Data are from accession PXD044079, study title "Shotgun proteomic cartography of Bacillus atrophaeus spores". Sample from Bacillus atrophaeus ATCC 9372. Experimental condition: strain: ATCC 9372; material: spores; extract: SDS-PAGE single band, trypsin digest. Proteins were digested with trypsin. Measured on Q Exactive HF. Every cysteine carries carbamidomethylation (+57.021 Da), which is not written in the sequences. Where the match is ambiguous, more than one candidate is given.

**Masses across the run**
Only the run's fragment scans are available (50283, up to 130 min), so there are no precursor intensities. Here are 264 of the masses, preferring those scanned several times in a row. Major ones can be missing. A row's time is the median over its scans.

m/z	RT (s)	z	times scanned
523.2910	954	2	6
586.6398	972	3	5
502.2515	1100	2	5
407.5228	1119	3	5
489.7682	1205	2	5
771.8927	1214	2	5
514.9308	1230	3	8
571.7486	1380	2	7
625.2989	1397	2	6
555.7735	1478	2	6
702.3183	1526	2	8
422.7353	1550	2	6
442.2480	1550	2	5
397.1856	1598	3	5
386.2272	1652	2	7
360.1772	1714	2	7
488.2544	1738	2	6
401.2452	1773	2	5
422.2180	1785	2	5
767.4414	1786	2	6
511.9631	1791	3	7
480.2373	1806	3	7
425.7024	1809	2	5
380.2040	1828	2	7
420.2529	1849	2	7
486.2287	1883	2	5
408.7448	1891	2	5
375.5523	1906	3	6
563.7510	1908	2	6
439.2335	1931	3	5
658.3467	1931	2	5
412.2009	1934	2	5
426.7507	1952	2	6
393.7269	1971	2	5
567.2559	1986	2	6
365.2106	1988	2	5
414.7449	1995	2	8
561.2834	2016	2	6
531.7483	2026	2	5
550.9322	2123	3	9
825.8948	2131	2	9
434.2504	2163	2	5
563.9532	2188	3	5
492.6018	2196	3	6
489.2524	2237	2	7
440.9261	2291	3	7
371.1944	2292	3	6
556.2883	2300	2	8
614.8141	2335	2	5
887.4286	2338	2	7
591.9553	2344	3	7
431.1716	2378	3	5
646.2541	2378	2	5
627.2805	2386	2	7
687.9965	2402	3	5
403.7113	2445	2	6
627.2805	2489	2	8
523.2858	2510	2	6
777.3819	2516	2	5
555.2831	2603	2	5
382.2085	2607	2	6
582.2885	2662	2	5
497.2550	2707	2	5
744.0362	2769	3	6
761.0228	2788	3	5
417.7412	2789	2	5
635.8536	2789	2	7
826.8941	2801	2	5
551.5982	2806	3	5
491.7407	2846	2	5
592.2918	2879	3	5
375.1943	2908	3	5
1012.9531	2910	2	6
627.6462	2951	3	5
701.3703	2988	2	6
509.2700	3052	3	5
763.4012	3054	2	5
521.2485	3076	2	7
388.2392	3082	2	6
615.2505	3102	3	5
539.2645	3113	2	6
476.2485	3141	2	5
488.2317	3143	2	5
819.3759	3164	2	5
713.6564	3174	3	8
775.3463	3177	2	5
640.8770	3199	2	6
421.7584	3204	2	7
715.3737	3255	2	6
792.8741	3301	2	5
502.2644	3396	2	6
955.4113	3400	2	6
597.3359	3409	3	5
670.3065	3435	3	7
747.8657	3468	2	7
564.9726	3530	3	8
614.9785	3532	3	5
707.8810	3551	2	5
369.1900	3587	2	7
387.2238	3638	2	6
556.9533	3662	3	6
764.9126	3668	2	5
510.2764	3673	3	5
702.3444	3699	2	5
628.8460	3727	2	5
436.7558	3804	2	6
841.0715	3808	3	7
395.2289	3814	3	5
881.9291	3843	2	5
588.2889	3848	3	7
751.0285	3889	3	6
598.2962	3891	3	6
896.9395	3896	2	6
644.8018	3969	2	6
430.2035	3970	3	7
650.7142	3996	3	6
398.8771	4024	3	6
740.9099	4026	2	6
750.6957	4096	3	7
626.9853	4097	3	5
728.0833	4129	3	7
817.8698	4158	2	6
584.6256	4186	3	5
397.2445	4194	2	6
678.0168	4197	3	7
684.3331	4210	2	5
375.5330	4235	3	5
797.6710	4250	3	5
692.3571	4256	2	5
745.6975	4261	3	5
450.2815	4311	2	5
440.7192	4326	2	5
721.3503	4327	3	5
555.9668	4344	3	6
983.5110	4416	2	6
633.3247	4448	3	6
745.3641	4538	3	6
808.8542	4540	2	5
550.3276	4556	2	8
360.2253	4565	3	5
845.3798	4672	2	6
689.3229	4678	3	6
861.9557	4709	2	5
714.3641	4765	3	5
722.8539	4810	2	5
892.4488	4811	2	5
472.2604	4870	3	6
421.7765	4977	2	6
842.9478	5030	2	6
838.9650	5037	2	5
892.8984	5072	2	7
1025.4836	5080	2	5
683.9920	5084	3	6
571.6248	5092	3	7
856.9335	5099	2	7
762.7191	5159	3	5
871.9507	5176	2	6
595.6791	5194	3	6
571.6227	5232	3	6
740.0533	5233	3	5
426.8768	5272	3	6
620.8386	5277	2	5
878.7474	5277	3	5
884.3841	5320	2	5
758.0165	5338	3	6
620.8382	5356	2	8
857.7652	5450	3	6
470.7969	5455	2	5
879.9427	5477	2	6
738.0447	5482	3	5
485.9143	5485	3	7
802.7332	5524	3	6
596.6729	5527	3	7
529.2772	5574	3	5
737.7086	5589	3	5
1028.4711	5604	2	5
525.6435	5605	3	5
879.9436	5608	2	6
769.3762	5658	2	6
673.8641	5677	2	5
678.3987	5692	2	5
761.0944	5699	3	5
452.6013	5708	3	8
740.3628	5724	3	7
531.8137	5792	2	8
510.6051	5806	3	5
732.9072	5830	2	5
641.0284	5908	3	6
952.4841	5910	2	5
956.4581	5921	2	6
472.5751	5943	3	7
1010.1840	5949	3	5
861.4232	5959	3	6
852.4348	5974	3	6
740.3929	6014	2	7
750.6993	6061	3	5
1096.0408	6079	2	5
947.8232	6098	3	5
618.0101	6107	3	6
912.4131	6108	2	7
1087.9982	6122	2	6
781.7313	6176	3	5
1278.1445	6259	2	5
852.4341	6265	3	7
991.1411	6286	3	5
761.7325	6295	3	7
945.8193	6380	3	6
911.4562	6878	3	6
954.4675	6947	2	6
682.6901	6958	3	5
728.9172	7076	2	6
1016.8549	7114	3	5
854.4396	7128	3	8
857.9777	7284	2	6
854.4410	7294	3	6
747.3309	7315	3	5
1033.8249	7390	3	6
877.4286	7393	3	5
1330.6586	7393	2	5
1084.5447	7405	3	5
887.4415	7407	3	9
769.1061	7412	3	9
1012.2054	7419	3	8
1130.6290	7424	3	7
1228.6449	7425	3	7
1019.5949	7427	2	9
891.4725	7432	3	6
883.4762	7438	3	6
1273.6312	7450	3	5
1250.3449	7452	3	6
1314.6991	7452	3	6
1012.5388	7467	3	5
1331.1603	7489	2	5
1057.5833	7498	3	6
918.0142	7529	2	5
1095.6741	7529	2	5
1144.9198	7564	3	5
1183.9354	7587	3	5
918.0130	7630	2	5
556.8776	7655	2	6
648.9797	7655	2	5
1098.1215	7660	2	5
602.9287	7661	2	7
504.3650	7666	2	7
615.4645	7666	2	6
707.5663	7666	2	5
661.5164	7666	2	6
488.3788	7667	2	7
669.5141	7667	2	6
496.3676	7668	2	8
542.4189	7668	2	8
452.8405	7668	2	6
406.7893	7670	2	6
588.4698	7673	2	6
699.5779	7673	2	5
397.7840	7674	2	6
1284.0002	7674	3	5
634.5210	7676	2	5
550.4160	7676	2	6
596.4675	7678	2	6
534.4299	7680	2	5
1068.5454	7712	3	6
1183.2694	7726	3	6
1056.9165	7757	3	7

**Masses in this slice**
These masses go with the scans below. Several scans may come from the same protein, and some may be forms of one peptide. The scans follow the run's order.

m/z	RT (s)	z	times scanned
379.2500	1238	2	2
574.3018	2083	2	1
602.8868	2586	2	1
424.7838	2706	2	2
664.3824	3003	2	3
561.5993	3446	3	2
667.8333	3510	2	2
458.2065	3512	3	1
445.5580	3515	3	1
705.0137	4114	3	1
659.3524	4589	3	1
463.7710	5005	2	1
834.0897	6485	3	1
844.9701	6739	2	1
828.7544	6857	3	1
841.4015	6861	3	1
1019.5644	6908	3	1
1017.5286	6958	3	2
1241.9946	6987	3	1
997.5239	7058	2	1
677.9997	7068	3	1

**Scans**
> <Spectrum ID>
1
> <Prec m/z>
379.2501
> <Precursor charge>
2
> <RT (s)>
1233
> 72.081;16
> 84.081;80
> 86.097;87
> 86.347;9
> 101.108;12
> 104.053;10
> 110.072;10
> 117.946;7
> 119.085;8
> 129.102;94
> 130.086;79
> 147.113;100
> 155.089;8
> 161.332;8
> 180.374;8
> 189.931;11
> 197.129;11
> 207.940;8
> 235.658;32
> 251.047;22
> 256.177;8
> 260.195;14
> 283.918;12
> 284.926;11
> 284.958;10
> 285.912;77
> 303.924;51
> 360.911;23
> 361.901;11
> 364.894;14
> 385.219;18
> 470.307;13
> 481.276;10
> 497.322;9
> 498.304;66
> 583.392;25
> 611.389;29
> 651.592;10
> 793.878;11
Fragment matches: no ion series assigned
Rank 1: unknown

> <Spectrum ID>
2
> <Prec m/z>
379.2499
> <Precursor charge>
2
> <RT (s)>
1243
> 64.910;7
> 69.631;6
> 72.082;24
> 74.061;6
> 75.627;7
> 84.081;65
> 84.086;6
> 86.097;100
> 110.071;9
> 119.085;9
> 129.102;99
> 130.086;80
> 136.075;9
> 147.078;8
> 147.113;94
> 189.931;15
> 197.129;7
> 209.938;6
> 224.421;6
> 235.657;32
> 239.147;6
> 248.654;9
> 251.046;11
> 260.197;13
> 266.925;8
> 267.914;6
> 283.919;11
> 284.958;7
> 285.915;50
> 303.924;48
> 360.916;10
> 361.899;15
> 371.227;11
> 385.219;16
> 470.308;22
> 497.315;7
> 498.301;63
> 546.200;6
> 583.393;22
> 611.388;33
Fragment matches: no ion series assigned
Rank 1: none found

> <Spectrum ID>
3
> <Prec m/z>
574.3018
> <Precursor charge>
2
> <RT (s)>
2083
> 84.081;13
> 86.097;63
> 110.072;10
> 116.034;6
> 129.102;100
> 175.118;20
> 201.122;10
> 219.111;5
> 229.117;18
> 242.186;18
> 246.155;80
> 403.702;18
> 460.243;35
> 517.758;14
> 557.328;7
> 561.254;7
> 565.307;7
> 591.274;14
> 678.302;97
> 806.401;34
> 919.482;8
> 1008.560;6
Fragment matches:
  678.302 y6
  246.155 y2
  86.097 imm. L/I
  460.243 y8^2+
  806.401 y7
  175.118 y1
  242.186 int IK
  403.702 y7^2+
  229.117 b2
  591.274 y5
  517.758 y9^2+
  84.081 imm. K-NH3
  201.122 a2
  919.482 y8
  557.328 b5
Rank 1: IDIKSETDAR
P(correct): 99%

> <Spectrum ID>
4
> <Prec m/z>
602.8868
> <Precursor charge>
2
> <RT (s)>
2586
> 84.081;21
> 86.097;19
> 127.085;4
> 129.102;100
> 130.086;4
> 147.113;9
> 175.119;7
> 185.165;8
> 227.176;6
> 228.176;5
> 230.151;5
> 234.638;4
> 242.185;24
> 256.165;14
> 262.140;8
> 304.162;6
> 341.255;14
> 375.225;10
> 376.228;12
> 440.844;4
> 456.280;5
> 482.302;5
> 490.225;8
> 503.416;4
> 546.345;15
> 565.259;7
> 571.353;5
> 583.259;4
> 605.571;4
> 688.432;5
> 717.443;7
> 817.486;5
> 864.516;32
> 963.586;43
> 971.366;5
Fragment matches:
  129.102 y1-H2O
  963.586 y8
  864.516 y7
  242.185 b2
  84.081 imm. K-NH3
  86.097 imm. L/I
  546.345 y9^2+
  341.255 b3
  375.225 y3
  147.113 y1
  717.443 y6
  230.151 int TK
  482.302 y8^2+
  130.086 y1-NH3
Rank 1: IKVFITKVEK
P(correct): 99%

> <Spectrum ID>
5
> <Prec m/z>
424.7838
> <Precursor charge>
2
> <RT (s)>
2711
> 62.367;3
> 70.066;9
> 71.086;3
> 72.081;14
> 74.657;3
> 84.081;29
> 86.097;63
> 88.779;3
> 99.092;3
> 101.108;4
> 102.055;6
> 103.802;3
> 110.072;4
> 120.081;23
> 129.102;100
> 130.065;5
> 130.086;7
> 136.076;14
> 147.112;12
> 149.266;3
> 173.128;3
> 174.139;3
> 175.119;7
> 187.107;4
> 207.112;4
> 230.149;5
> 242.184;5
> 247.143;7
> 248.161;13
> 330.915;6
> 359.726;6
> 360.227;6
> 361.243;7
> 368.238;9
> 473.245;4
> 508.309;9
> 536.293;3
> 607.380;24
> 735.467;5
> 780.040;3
Compared with scan 4, this peptide measures about 356.21 Da lighter. Shared peaks include that scan's b2 and y1. Shifted by that mass, divided by the ion's charge: that scan's y6 to 361.243 (y3 here), y7 to 508.309 (y4 here), y8 to 607.380 (y5 here), y9^2+ to 368.238 (y6^2+ here).
Fragment matches:
  129.102 y1-H2O
  86.097 imm. L/I
  84.081 imm. K-NH3
  607.380 y5
  120.081 imm. F
  72.081 imm. V
  248.161 y2
  147.112 y1
  368.238 y6^2+
  508.309 y4
  130.086 y1-NH3
  361.243 y3
  247.143 int VF
  360.227 int VFI
  359.726 y6-NH3^2+
  735.467 y6
  242.184 b2
  230.149 y2-H2O
  101.108 imm. K
Rank 1: IKVFITK
P(correct): 99%

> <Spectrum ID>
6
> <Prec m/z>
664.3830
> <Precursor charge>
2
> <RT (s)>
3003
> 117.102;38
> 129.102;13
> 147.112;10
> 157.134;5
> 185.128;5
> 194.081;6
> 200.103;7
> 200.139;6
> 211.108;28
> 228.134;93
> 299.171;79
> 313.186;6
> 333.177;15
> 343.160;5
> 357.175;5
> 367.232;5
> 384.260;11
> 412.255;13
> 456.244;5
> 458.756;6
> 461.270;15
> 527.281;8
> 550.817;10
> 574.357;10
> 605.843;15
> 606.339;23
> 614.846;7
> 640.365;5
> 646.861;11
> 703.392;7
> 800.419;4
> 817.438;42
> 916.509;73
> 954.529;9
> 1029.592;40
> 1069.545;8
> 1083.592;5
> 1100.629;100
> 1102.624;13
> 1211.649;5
Fragment matches:
  1100.629 y10
  228.134 b2
  299.171 b3
  916.509 y8
  817.438 y7
  1029.592 y9
  211.108 b2-NH3
  606.339 y11-NH3^2+
  333.177 y3
  605.843 y11-H2O^2+
  461.270 y4
  412.255 b4
  129.102 y1-H2O
  384.260 a4
  550.817 y10^2+
  147.112 y1
  574.357 y5
  703.392 y6
  200.103 int QA
  614.846 y11^2+
  313.186 int QAI
  200.139 a2
  458.756 y8^2+
  1211.649 y11-NH3
  1083.592 y10-NH3
  157.134 int AI-CO
  456.244 int IVNE
  185.128 int AI
  343.160 int VNE
  357.175 int NEL
  800.419 y7-NH3
Rank 1: VQAIVNELKGEK
P(correct): 99%

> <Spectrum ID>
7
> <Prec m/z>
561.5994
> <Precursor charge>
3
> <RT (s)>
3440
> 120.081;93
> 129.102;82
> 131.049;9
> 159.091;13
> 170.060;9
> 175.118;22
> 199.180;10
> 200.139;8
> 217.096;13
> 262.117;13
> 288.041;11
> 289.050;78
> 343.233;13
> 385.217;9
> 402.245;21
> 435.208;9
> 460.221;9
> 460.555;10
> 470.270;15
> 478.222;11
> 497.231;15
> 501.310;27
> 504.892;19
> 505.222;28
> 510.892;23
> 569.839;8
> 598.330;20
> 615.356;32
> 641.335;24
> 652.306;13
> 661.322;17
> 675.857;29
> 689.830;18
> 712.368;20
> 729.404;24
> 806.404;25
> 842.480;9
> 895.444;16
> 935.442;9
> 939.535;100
Fragment matches: no ion series assigned
Rank 1: no reliable match

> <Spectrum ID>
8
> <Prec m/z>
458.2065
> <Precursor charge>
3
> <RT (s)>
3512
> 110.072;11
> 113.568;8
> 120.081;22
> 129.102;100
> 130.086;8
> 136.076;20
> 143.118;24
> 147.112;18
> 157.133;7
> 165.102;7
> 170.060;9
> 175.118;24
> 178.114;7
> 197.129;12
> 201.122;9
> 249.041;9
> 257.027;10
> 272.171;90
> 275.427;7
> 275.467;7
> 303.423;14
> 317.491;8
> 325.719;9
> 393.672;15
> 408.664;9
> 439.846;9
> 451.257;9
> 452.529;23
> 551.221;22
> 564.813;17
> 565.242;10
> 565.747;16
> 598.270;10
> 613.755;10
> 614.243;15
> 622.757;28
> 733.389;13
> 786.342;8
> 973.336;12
Fragment matches:
  272.171 y2
  622.757 y10^2+
  175.118 y1
  452.529 p-NH3^3+
  551.221 b9^2+
  136.076 imm. Y
  614.243 y10-NH3^2+
  565.242 y9^2+
  613.755 y10-H2O^2+
  408.664 y6^2+
Rank 1: KDVVDEVYDPR plus a calcium ion in place of two protons (+37.947 Da), site not determined
P(correct): 90%

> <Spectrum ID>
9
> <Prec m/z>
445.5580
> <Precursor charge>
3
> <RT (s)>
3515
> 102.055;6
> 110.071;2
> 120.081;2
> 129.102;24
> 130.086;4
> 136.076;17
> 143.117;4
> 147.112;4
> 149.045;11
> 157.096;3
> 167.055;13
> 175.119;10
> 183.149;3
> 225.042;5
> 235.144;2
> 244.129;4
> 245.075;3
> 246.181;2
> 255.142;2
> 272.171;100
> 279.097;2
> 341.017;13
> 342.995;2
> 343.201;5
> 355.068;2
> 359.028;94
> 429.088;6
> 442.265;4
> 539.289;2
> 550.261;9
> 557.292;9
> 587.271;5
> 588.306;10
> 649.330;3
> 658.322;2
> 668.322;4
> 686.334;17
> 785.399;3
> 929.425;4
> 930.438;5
Fragment matches:
  272.171 y2
  136.076 imm. Y
  686.334 b6
  175.119 y1
  550.261 y4
  557.292 b5
  102.055 imm. E
  343.201 b3
  244.129 b2
  442.265 b4
  668.322 b6-H2O
  649.330 y5
  785.399 b7
  245.075 int DE
  279.097 int YD
  255.142 y2-NH3
Rank 1: KDVVDEVYDPR
P(correct): 99%

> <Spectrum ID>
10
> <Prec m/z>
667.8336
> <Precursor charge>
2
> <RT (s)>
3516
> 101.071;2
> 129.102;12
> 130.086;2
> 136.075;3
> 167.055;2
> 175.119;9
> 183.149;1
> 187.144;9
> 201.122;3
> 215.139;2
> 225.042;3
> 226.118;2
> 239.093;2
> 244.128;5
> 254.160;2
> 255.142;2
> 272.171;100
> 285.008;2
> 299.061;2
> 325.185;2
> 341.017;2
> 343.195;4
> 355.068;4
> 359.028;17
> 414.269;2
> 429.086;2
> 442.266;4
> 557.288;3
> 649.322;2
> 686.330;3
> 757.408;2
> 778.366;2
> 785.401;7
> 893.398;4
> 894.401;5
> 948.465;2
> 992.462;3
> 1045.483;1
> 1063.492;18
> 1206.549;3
Same neutral mass as scan 9, at another charge and at about the same time. The peaks in common include scan 9's b3, b4, b5, b6, b7, y1, y2 and y5.
Fragment matches:
  272.171 y2
  1063.492 b9
  175.119 y1
  785.401 b7
  244.128 b2
  894.401 y7 13C
  893.398 y7
  343.195 b3
  442.266 b4
  557.288 b5
  686.330 b6
  136.075 imm. Y
  992.462 y8
  1206.549 y10
  255.142 y2-NH3
  778.366 y6
  948.465 b8
  254.160 y2-H2O
  226.118 b2-H2O
  414.269 a4
  649.322 y5
  325.185 b3-H2O
  757.408 a7
  1045.483 b9-H2O
Rank 1: KDVVDEVYDPR
P(correct): 99%

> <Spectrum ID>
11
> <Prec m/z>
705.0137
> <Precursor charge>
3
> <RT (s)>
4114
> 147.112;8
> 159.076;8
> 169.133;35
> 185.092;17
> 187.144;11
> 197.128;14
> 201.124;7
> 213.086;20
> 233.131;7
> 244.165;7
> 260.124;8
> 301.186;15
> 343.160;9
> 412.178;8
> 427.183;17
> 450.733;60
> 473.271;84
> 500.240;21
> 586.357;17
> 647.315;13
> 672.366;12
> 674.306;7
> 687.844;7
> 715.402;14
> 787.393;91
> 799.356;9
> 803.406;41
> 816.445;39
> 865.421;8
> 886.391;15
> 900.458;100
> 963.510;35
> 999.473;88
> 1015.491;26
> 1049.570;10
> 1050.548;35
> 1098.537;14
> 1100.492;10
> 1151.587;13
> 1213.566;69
Fragment matches:
  900.458 y9
  787.393 b7
  999.473 b9
  1213.566 b11
  450.733 y9^2+
  803.406 y8
  169.133 int PV-CO
  1015.491 y10
  500.240 b9^2+
  213.086 int DP
  427.183 int DPDV
  185.092 int DP-CO
  301.186 y3
  1098.537 b10
  197.128 int PV
  647.315 y6
  672.366 b6
  147.112 y1
  201.124 b2
  244.165 y2
Rank 1: ISVRTDDPDVDPVGSCVGPK
P(correct): 99%

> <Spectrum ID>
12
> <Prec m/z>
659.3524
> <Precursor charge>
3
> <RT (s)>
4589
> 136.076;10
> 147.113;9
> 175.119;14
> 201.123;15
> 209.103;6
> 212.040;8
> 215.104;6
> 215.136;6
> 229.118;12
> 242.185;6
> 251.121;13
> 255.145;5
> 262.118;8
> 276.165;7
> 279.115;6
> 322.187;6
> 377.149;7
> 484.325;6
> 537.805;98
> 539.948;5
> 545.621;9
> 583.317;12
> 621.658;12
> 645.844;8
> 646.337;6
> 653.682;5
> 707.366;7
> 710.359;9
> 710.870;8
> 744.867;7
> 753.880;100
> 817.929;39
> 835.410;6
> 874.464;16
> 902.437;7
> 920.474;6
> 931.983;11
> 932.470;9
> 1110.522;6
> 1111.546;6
Compared with scan 3, this peptide measures about 828.45 Da heavier. Recurring here: that scan's b2 and y1. Shifted by that mass, divided by the ion's charge: that scan's y7^2+ to 817.929 (y14^2+ here), y8^2+ to 874.464 (y15^2+ here), y9^2+ to 931.983 (y16^2+ here).
Fragment matches:
  753.880 y13^2+
  537.805 y9^2+
  817.929 y14^2+
  874.464 y15^2+
  201.123 a2
  175.119 y1
  229.118 b2
  621.658 y16^3+
  583.317 y15^3+
  931.983 y16^2+
  136.076 imm. Y
  545.621 y14^3+
  710.359 y12^2+
  645.844 y11^2+
  744.867 y13-H2O^2+
  902.437 b8
  242.185 int IK
  255.145 y2-NH3
  653.682 p-NH3^3+
Rank 1: IDIKSETDARELGIYPR
P(correct): 99%

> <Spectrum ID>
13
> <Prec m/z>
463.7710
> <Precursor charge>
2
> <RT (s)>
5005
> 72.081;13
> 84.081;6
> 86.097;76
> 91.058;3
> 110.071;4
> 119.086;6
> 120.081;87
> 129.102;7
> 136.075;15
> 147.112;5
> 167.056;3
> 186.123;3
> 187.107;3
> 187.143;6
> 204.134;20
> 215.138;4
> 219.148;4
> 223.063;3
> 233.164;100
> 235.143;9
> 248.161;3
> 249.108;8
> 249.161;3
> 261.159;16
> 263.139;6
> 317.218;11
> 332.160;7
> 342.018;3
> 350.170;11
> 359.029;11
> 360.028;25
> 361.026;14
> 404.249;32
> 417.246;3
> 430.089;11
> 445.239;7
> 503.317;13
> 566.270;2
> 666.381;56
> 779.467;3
Fragment matches:
  233.164 a2
  120.081 imm. F
  86.097 imm. L/I
  666.381 y6
  404.249 y4
  204.134 y2
  261.159 b2
  136.075 imm. Y
  72.081 imm. V
  503.317 y5
  317.218 y3
  350.170 int YVS
  235.143 int YV-CO
  332.160 int YVS-H2O
  129.102 y1-H2O
  84.081 imm. K-NH3
  263.139 int YV
  147.112 y1
  187.107 y2-NH3
  186.123 y2-H2O
  779.467 y7
Rank 1: FIYVSLGK
P(correct): 99%

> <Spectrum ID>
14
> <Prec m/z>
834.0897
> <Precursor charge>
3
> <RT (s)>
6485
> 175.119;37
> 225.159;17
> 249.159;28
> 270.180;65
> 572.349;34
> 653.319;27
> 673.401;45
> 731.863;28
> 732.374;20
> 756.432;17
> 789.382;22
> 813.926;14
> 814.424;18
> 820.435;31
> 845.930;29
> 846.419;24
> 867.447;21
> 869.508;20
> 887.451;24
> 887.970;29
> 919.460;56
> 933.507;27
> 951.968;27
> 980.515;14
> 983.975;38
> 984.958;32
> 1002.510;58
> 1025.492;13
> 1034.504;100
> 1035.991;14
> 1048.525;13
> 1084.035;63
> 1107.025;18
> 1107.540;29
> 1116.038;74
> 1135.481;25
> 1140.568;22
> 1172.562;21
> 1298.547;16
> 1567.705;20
Fragment matches:
  1034.504 y17^2+
  1116.038 y18^2+
  270.180 b3
  1084.035 y18-CH4SO^2+
  919.460 y15^2+
  673.401 y6
  983.975 y16^2+
  175.119 y1
  572.349 y5
  984.958 b17-NH3^2+
  820.435 y7
  1107.540 y18-NH3^2+
  845.930 y14^2+
  731.863 y12^2+
  653.319 b11-H2O^2+
  933.507 y8
  789.382 y13^2+
  1140.568 y19-CH4SO^2+
  1172.562 y19^2+
  1567.705 b13
  1107.025 y18-H2O^2+
  814.424 y14-CH4SO^2+ 13C
  756.432 y7-CH4SO
  813.926 y14-CH4SO^2+
  1048.525 y9
  1025.492 y17-H2O^2+
Rank 1: GVIYTEFIDREEDIM[Oxidation]TGIVQR
P(correct): 90%

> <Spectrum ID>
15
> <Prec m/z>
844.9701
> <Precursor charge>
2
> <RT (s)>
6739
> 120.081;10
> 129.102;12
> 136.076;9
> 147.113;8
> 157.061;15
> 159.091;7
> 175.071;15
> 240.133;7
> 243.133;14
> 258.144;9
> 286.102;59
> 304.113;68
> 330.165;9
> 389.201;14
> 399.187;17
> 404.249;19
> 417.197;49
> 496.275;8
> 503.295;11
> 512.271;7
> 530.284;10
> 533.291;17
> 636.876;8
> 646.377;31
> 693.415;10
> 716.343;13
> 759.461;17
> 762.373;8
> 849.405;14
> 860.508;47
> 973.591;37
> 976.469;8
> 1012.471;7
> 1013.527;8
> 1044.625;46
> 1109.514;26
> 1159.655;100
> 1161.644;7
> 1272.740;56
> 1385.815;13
Fragment matches:
  1159.655 y10
  304.113 b3
  286.102 b3-H2O
  1272.740 y11
  417.197 b4
  860.508 y7
  1044.625 y9
  973.591 y8
  646.377 y5
  404.249 y3
  759.461 y6
  399.187 b4-H2O
  533.291 y4
  175.071 b2
  157.061 b2-H2O
  389.201 a4
  243.133 int EL
  1385.815 y12
  716.343 b7
  129.102 y1-H2O
  693.415 y12^2+
  530.284 b5
  330.165 int SEL
  258.144 y2-H2O
  636.876 y11^2+
  147.113 y1
  512.271 b5-H2O
Rank 1: SSELLDALTILEKEK
P(correct): 99%

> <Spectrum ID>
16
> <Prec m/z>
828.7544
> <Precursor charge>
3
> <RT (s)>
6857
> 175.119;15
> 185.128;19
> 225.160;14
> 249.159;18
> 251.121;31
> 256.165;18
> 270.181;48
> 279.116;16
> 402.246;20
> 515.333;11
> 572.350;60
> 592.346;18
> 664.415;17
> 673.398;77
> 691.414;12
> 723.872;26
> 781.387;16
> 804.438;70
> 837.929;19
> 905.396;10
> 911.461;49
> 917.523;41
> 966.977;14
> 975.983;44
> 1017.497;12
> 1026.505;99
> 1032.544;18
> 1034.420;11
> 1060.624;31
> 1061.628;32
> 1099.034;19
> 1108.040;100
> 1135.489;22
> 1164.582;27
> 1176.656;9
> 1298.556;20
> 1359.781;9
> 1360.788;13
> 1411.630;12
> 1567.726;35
Compared with scan 14, this peptide measures about 16.01 Da lighter. Shared peaks include that scan's b3, b13, y1, y5 and y6. Shifted by that mass, divided by the ion's charge: scan 14's y7 to 804.438, y12^2+ to 723.872, y13^2+ to 781.387, y14^2+ to 837.929, y15^2+ to 911.461.
Fragment matches:
  1108.040 y18^2+
  1026.505 y17^2+
  673.398 y6
  804.438 y7
  572.350 y5
  911.461 y15^2+
  270.181 b3
  975.983 y16^2+
  917.523 y8
  1567.726 b13
  1164.582 y19^2+
  723.872 y12^2+
  402.246 y3
  837.929 y14^2+
  1099.034 y18-H2O^2+
  1032.544 y9
  781.387 y13^2+
  175.119 y1
  966.977 y16-H2O^2+
  1017.497 y17-H2O^2+
  515.333 y4
Rank 1: GVIYTEFIDREEDIMTGIVQR
P(correct): 99%
Probable second peptide in the scan: ALAATSFLTFVALDPNGKPVPVPR, 3+, precursor 827.80. Ions: b2 185.128, b3 256.165, y6 664.415, y10 1060.624, y13 1359.781

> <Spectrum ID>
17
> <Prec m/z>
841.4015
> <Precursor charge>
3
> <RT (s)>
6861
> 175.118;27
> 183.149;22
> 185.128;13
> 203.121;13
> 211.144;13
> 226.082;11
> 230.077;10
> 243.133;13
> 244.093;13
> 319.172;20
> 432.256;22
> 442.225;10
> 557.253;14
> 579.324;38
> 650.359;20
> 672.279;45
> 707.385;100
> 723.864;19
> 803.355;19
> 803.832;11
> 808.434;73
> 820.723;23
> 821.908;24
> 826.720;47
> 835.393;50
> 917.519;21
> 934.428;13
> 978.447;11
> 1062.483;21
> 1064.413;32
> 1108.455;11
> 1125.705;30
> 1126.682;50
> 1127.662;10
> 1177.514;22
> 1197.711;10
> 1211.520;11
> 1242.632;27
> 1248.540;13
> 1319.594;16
Fragment matches: no ion series assigned
Rank 1: none found

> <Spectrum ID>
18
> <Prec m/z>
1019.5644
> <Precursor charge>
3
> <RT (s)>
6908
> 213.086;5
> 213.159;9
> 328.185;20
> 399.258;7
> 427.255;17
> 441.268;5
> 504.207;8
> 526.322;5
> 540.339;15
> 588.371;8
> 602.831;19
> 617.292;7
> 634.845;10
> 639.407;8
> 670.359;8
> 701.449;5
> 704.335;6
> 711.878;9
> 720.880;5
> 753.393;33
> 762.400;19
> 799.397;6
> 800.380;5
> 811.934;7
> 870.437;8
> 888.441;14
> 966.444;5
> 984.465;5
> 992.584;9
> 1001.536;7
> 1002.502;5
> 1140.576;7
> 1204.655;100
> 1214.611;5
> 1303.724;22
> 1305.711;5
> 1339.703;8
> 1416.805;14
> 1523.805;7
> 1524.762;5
Fragment matches:
  1204.655 y11
  1303.724 y12
  328.185 b3
  762.400 b14-H2O^2+
  602.831 y11^2+
  427.255 b4
  540.339 b5
  1416.805 y13
  634.845 b11^2+
  711.878 b13-H2O^2+
  213.159 b2
  992.584 y9
  639.407 b6
  588.371 y6
  670.359 b12^2+
  1339.703 b12
  504.207 int PDYQ
  811.934 b15-H2O^2+
  617.292 int PDYQL
  1523.805 b14-H2O
  1140.576 b10
  399.258 a4
  441.268 int LDVI
  720.880 b13^2+
  701.449 y7
  213.086 int PD
Rank 1: VLDVIVNEEEKATTVIVPDYQLSLAIGK
P(correct): 99%

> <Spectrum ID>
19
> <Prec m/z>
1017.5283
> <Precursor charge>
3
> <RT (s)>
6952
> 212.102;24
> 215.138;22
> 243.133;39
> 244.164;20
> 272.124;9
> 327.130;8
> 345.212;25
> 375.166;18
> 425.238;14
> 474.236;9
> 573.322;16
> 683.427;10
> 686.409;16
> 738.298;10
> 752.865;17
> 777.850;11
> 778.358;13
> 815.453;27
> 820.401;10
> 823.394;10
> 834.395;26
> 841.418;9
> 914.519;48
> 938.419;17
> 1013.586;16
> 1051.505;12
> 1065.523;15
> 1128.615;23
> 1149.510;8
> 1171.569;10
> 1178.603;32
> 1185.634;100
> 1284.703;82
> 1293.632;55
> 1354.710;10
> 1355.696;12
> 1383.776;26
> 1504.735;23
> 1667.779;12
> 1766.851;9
Fragment matches:
  1185.634 y11
  1284.703 y12
  1293.632 b12
  914.519 y8
  243.133 b2
  1178.603 b11
  815.453 y7
  834.395 b15^2+
  1383.776 y13
  345.212 y3
  212.102 int PN
  1504.735 b14
  1128.615 y10
  215.138 a2
  244.164 y2
  375.166 int PNY
  752.865 b14^2+
  573.322 y5
  1013.586 y9
  686.409 y6
  1065.523 b10
  425.238 b4-H2O
  1667.779 b15
  272.124 int VGD
  474.236 int PNYV
  1766.851 b16
  327.130 int DPN
Rank 1: LEISIDDAHAIDPNYVVGDVVEIEVTPK
P(correct): 99%

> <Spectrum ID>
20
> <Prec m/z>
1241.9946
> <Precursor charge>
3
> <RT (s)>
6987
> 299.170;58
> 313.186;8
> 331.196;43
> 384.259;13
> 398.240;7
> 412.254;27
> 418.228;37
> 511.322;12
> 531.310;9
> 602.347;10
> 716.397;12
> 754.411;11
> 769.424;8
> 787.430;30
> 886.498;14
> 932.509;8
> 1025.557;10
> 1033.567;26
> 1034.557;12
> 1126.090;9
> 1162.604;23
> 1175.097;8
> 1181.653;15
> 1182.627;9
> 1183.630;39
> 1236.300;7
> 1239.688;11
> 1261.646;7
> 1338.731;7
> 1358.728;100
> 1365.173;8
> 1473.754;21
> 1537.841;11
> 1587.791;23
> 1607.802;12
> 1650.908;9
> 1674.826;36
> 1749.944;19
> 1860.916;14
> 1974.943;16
Fragment matches:
  1358.728 y13
  299.170 b3
  331.196 y3
  1183.630 b21^2+
  418.228 y4
  1674.826 y16
  787.430 y8
  412.254 b4
  1033.567 y10
  1162.604 y11
  1587.791 y15
  1473.754 y14
  1974.943 y18
  1181.653 b11
  886.498 y9
  1860.916 y17
  384.259 a4
  716.397 y7
  511.322 b5
  754.411 b7
  1537.841 b14
  1025.557 b18^2+
  602.347 y6
  531.310 y5
  1126.090 b20^2+
  769.424 b14^2+
  1175.097 b21-NH3^2+
  1365.173 y25^2+
  313.186 y3-H2O
  1236.300 p-NH3^3+
  398.240 int AIVN
Rank 1: VQAIVNELKGEKIDIVNWSNDPVEFVANALSPSK
P(correct): 99%

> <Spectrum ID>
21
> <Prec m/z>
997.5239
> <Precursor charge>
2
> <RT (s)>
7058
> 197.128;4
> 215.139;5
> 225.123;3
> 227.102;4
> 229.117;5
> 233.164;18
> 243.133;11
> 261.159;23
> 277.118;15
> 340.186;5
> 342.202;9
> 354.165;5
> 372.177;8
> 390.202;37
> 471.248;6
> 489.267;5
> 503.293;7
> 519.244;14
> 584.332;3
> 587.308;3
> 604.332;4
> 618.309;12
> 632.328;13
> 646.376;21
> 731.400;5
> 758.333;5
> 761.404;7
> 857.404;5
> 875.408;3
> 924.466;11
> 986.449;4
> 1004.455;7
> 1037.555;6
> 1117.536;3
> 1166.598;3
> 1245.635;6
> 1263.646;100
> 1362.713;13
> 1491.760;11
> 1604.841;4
Fragment matches:
  1263.646 y11
  390.202 b3
  261.159 b2
  646.376 y6
  233.164 a2
  277.118 int FE
  519.244 int FEIE
  632.328 b5
  1362.713 y12
  243.133 int EI
  1491.760 y13
  924.466 y8
  342.202 int IEV
  372.177 int EIE
  761.404 y7
  471.248 int EIEV
  1245.635 y11-H2O
  1037.555 y9
  229.117 int EV
  340.186 int PEI
  215.139 int EI-CO
  354.165 int EIE-H2O
  731.400 b6
  227.102 int PE
  197.128 int VP
  604.332 a5
  1604.841 y14
  225.123 int EI-H2O
  1166.598 y10
Rank 1: LFEIEVPEIYDGTVELK
P(correct): 99%

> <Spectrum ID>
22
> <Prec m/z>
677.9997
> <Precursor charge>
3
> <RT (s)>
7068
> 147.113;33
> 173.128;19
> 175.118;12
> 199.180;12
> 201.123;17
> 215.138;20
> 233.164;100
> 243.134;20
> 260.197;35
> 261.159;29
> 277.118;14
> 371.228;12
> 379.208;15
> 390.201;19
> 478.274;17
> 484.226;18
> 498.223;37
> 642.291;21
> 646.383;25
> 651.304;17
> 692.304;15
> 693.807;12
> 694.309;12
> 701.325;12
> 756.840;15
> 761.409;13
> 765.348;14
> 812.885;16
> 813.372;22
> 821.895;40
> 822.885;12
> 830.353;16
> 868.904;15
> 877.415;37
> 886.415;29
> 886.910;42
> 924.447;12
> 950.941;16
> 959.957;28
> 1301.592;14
Compared with scan 21, this peptide measures about 37.94 Da heavier. The peaks in common include scan 21's b2, b3, y6 and y7. Moved by the same mass: that scan's y11 to 1301.592.
Fragment matches:
  233.164 a2
  886.910 y15^2+ 13C
  821.895 y14^2+
  877.415 y15-H2O^2+
  260.197 y2
  147.113 y1
  261.159 b2
  886.415 y15^2+
  959.957 y16^2+
  646.383 y6
  813.372 y14-NH3^2+
  642.291 y11-H2O^2+
  215.138 int EI-CO
  243.134 int EI
  390.201 b3
  173.128 int TV-CO
  651.304 y11^2+
  201.123 int TV
  812.885 y14-H2O^2+
  950.941 y16-H2O^2+
  756.840 y13-NH3^2+
  765.348 y13^2+
  1301.592 y11
  277.118 int FE
  761.409 y7
  371.228 y3-H2O
Rank 1: LFEIEVPEIYDGTVELK and a calcium ion in place of two protons (+37.947 Da), position not fixed by the fragments
P(correct): 90%

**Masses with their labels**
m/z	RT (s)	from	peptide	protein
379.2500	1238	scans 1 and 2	unlabelled	-
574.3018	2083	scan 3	IDIKSETDAR	nusA
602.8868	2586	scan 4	IKVFITKVEK	nusA
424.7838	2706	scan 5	IKVFITK	nusA
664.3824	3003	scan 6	VQAIVNELKGEK	nusA
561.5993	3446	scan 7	unlabelled	-
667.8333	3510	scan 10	KDVVDEVYDPR	nusA
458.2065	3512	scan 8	KDVVDEVYDPR, carrying a calcium ion in place of two protons (+37.947 Da) at an undetermined site	nusA
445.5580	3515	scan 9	KDVVDEVYDPR	nusA
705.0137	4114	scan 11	ISVRTDDPDVDPVGSCVGPK	nusA
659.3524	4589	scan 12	IDIKSETDARELGIYPR	nusA
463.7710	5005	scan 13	FIYVSLGK	nusA
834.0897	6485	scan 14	GVIYTEFIDREEDIM[Oxidation]TGIVQR	nusA
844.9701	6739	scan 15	SSELLDALTILEKEK	nusA
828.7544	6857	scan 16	GVIYTEFIDREEDIMTGIVQR	nusA
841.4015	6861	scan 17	unlabelled	-
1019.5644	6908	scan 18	VLDVIVNEEEKATTVIVPDYQLSLAIGK	nusA
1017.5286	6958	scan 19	LEISIDDAHAIDPNYVVGDVVEIEVTPK	nusA
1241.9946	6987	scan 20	VQAIVNELKGEKIDIVNWSNDPVEFVANALSPSK	nusA
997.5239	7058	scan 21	LFEIEVPEIYDGTVELK	nusA
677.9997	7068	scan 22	LFEIEVPEIYDGTVELK and a calcium ion in place of two protons (+37.947 Da), position not fixed by the fragments	nusA

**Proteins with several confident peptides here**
- Scans 3, 4, 5, 6, 8, 9, 10, 11, 12, 13, 14, 15, 16, 18, 19, 20, 21 and 22: 14 peptides of Transcription termination/antitermination protein NusA (nusA, A0ABM5LWM3). These scans cover residues 2-16, 62-100, 124-144, 149-156, 178-187, 207-223, 235-254, 258-319 and 335-351 of its 372 residues.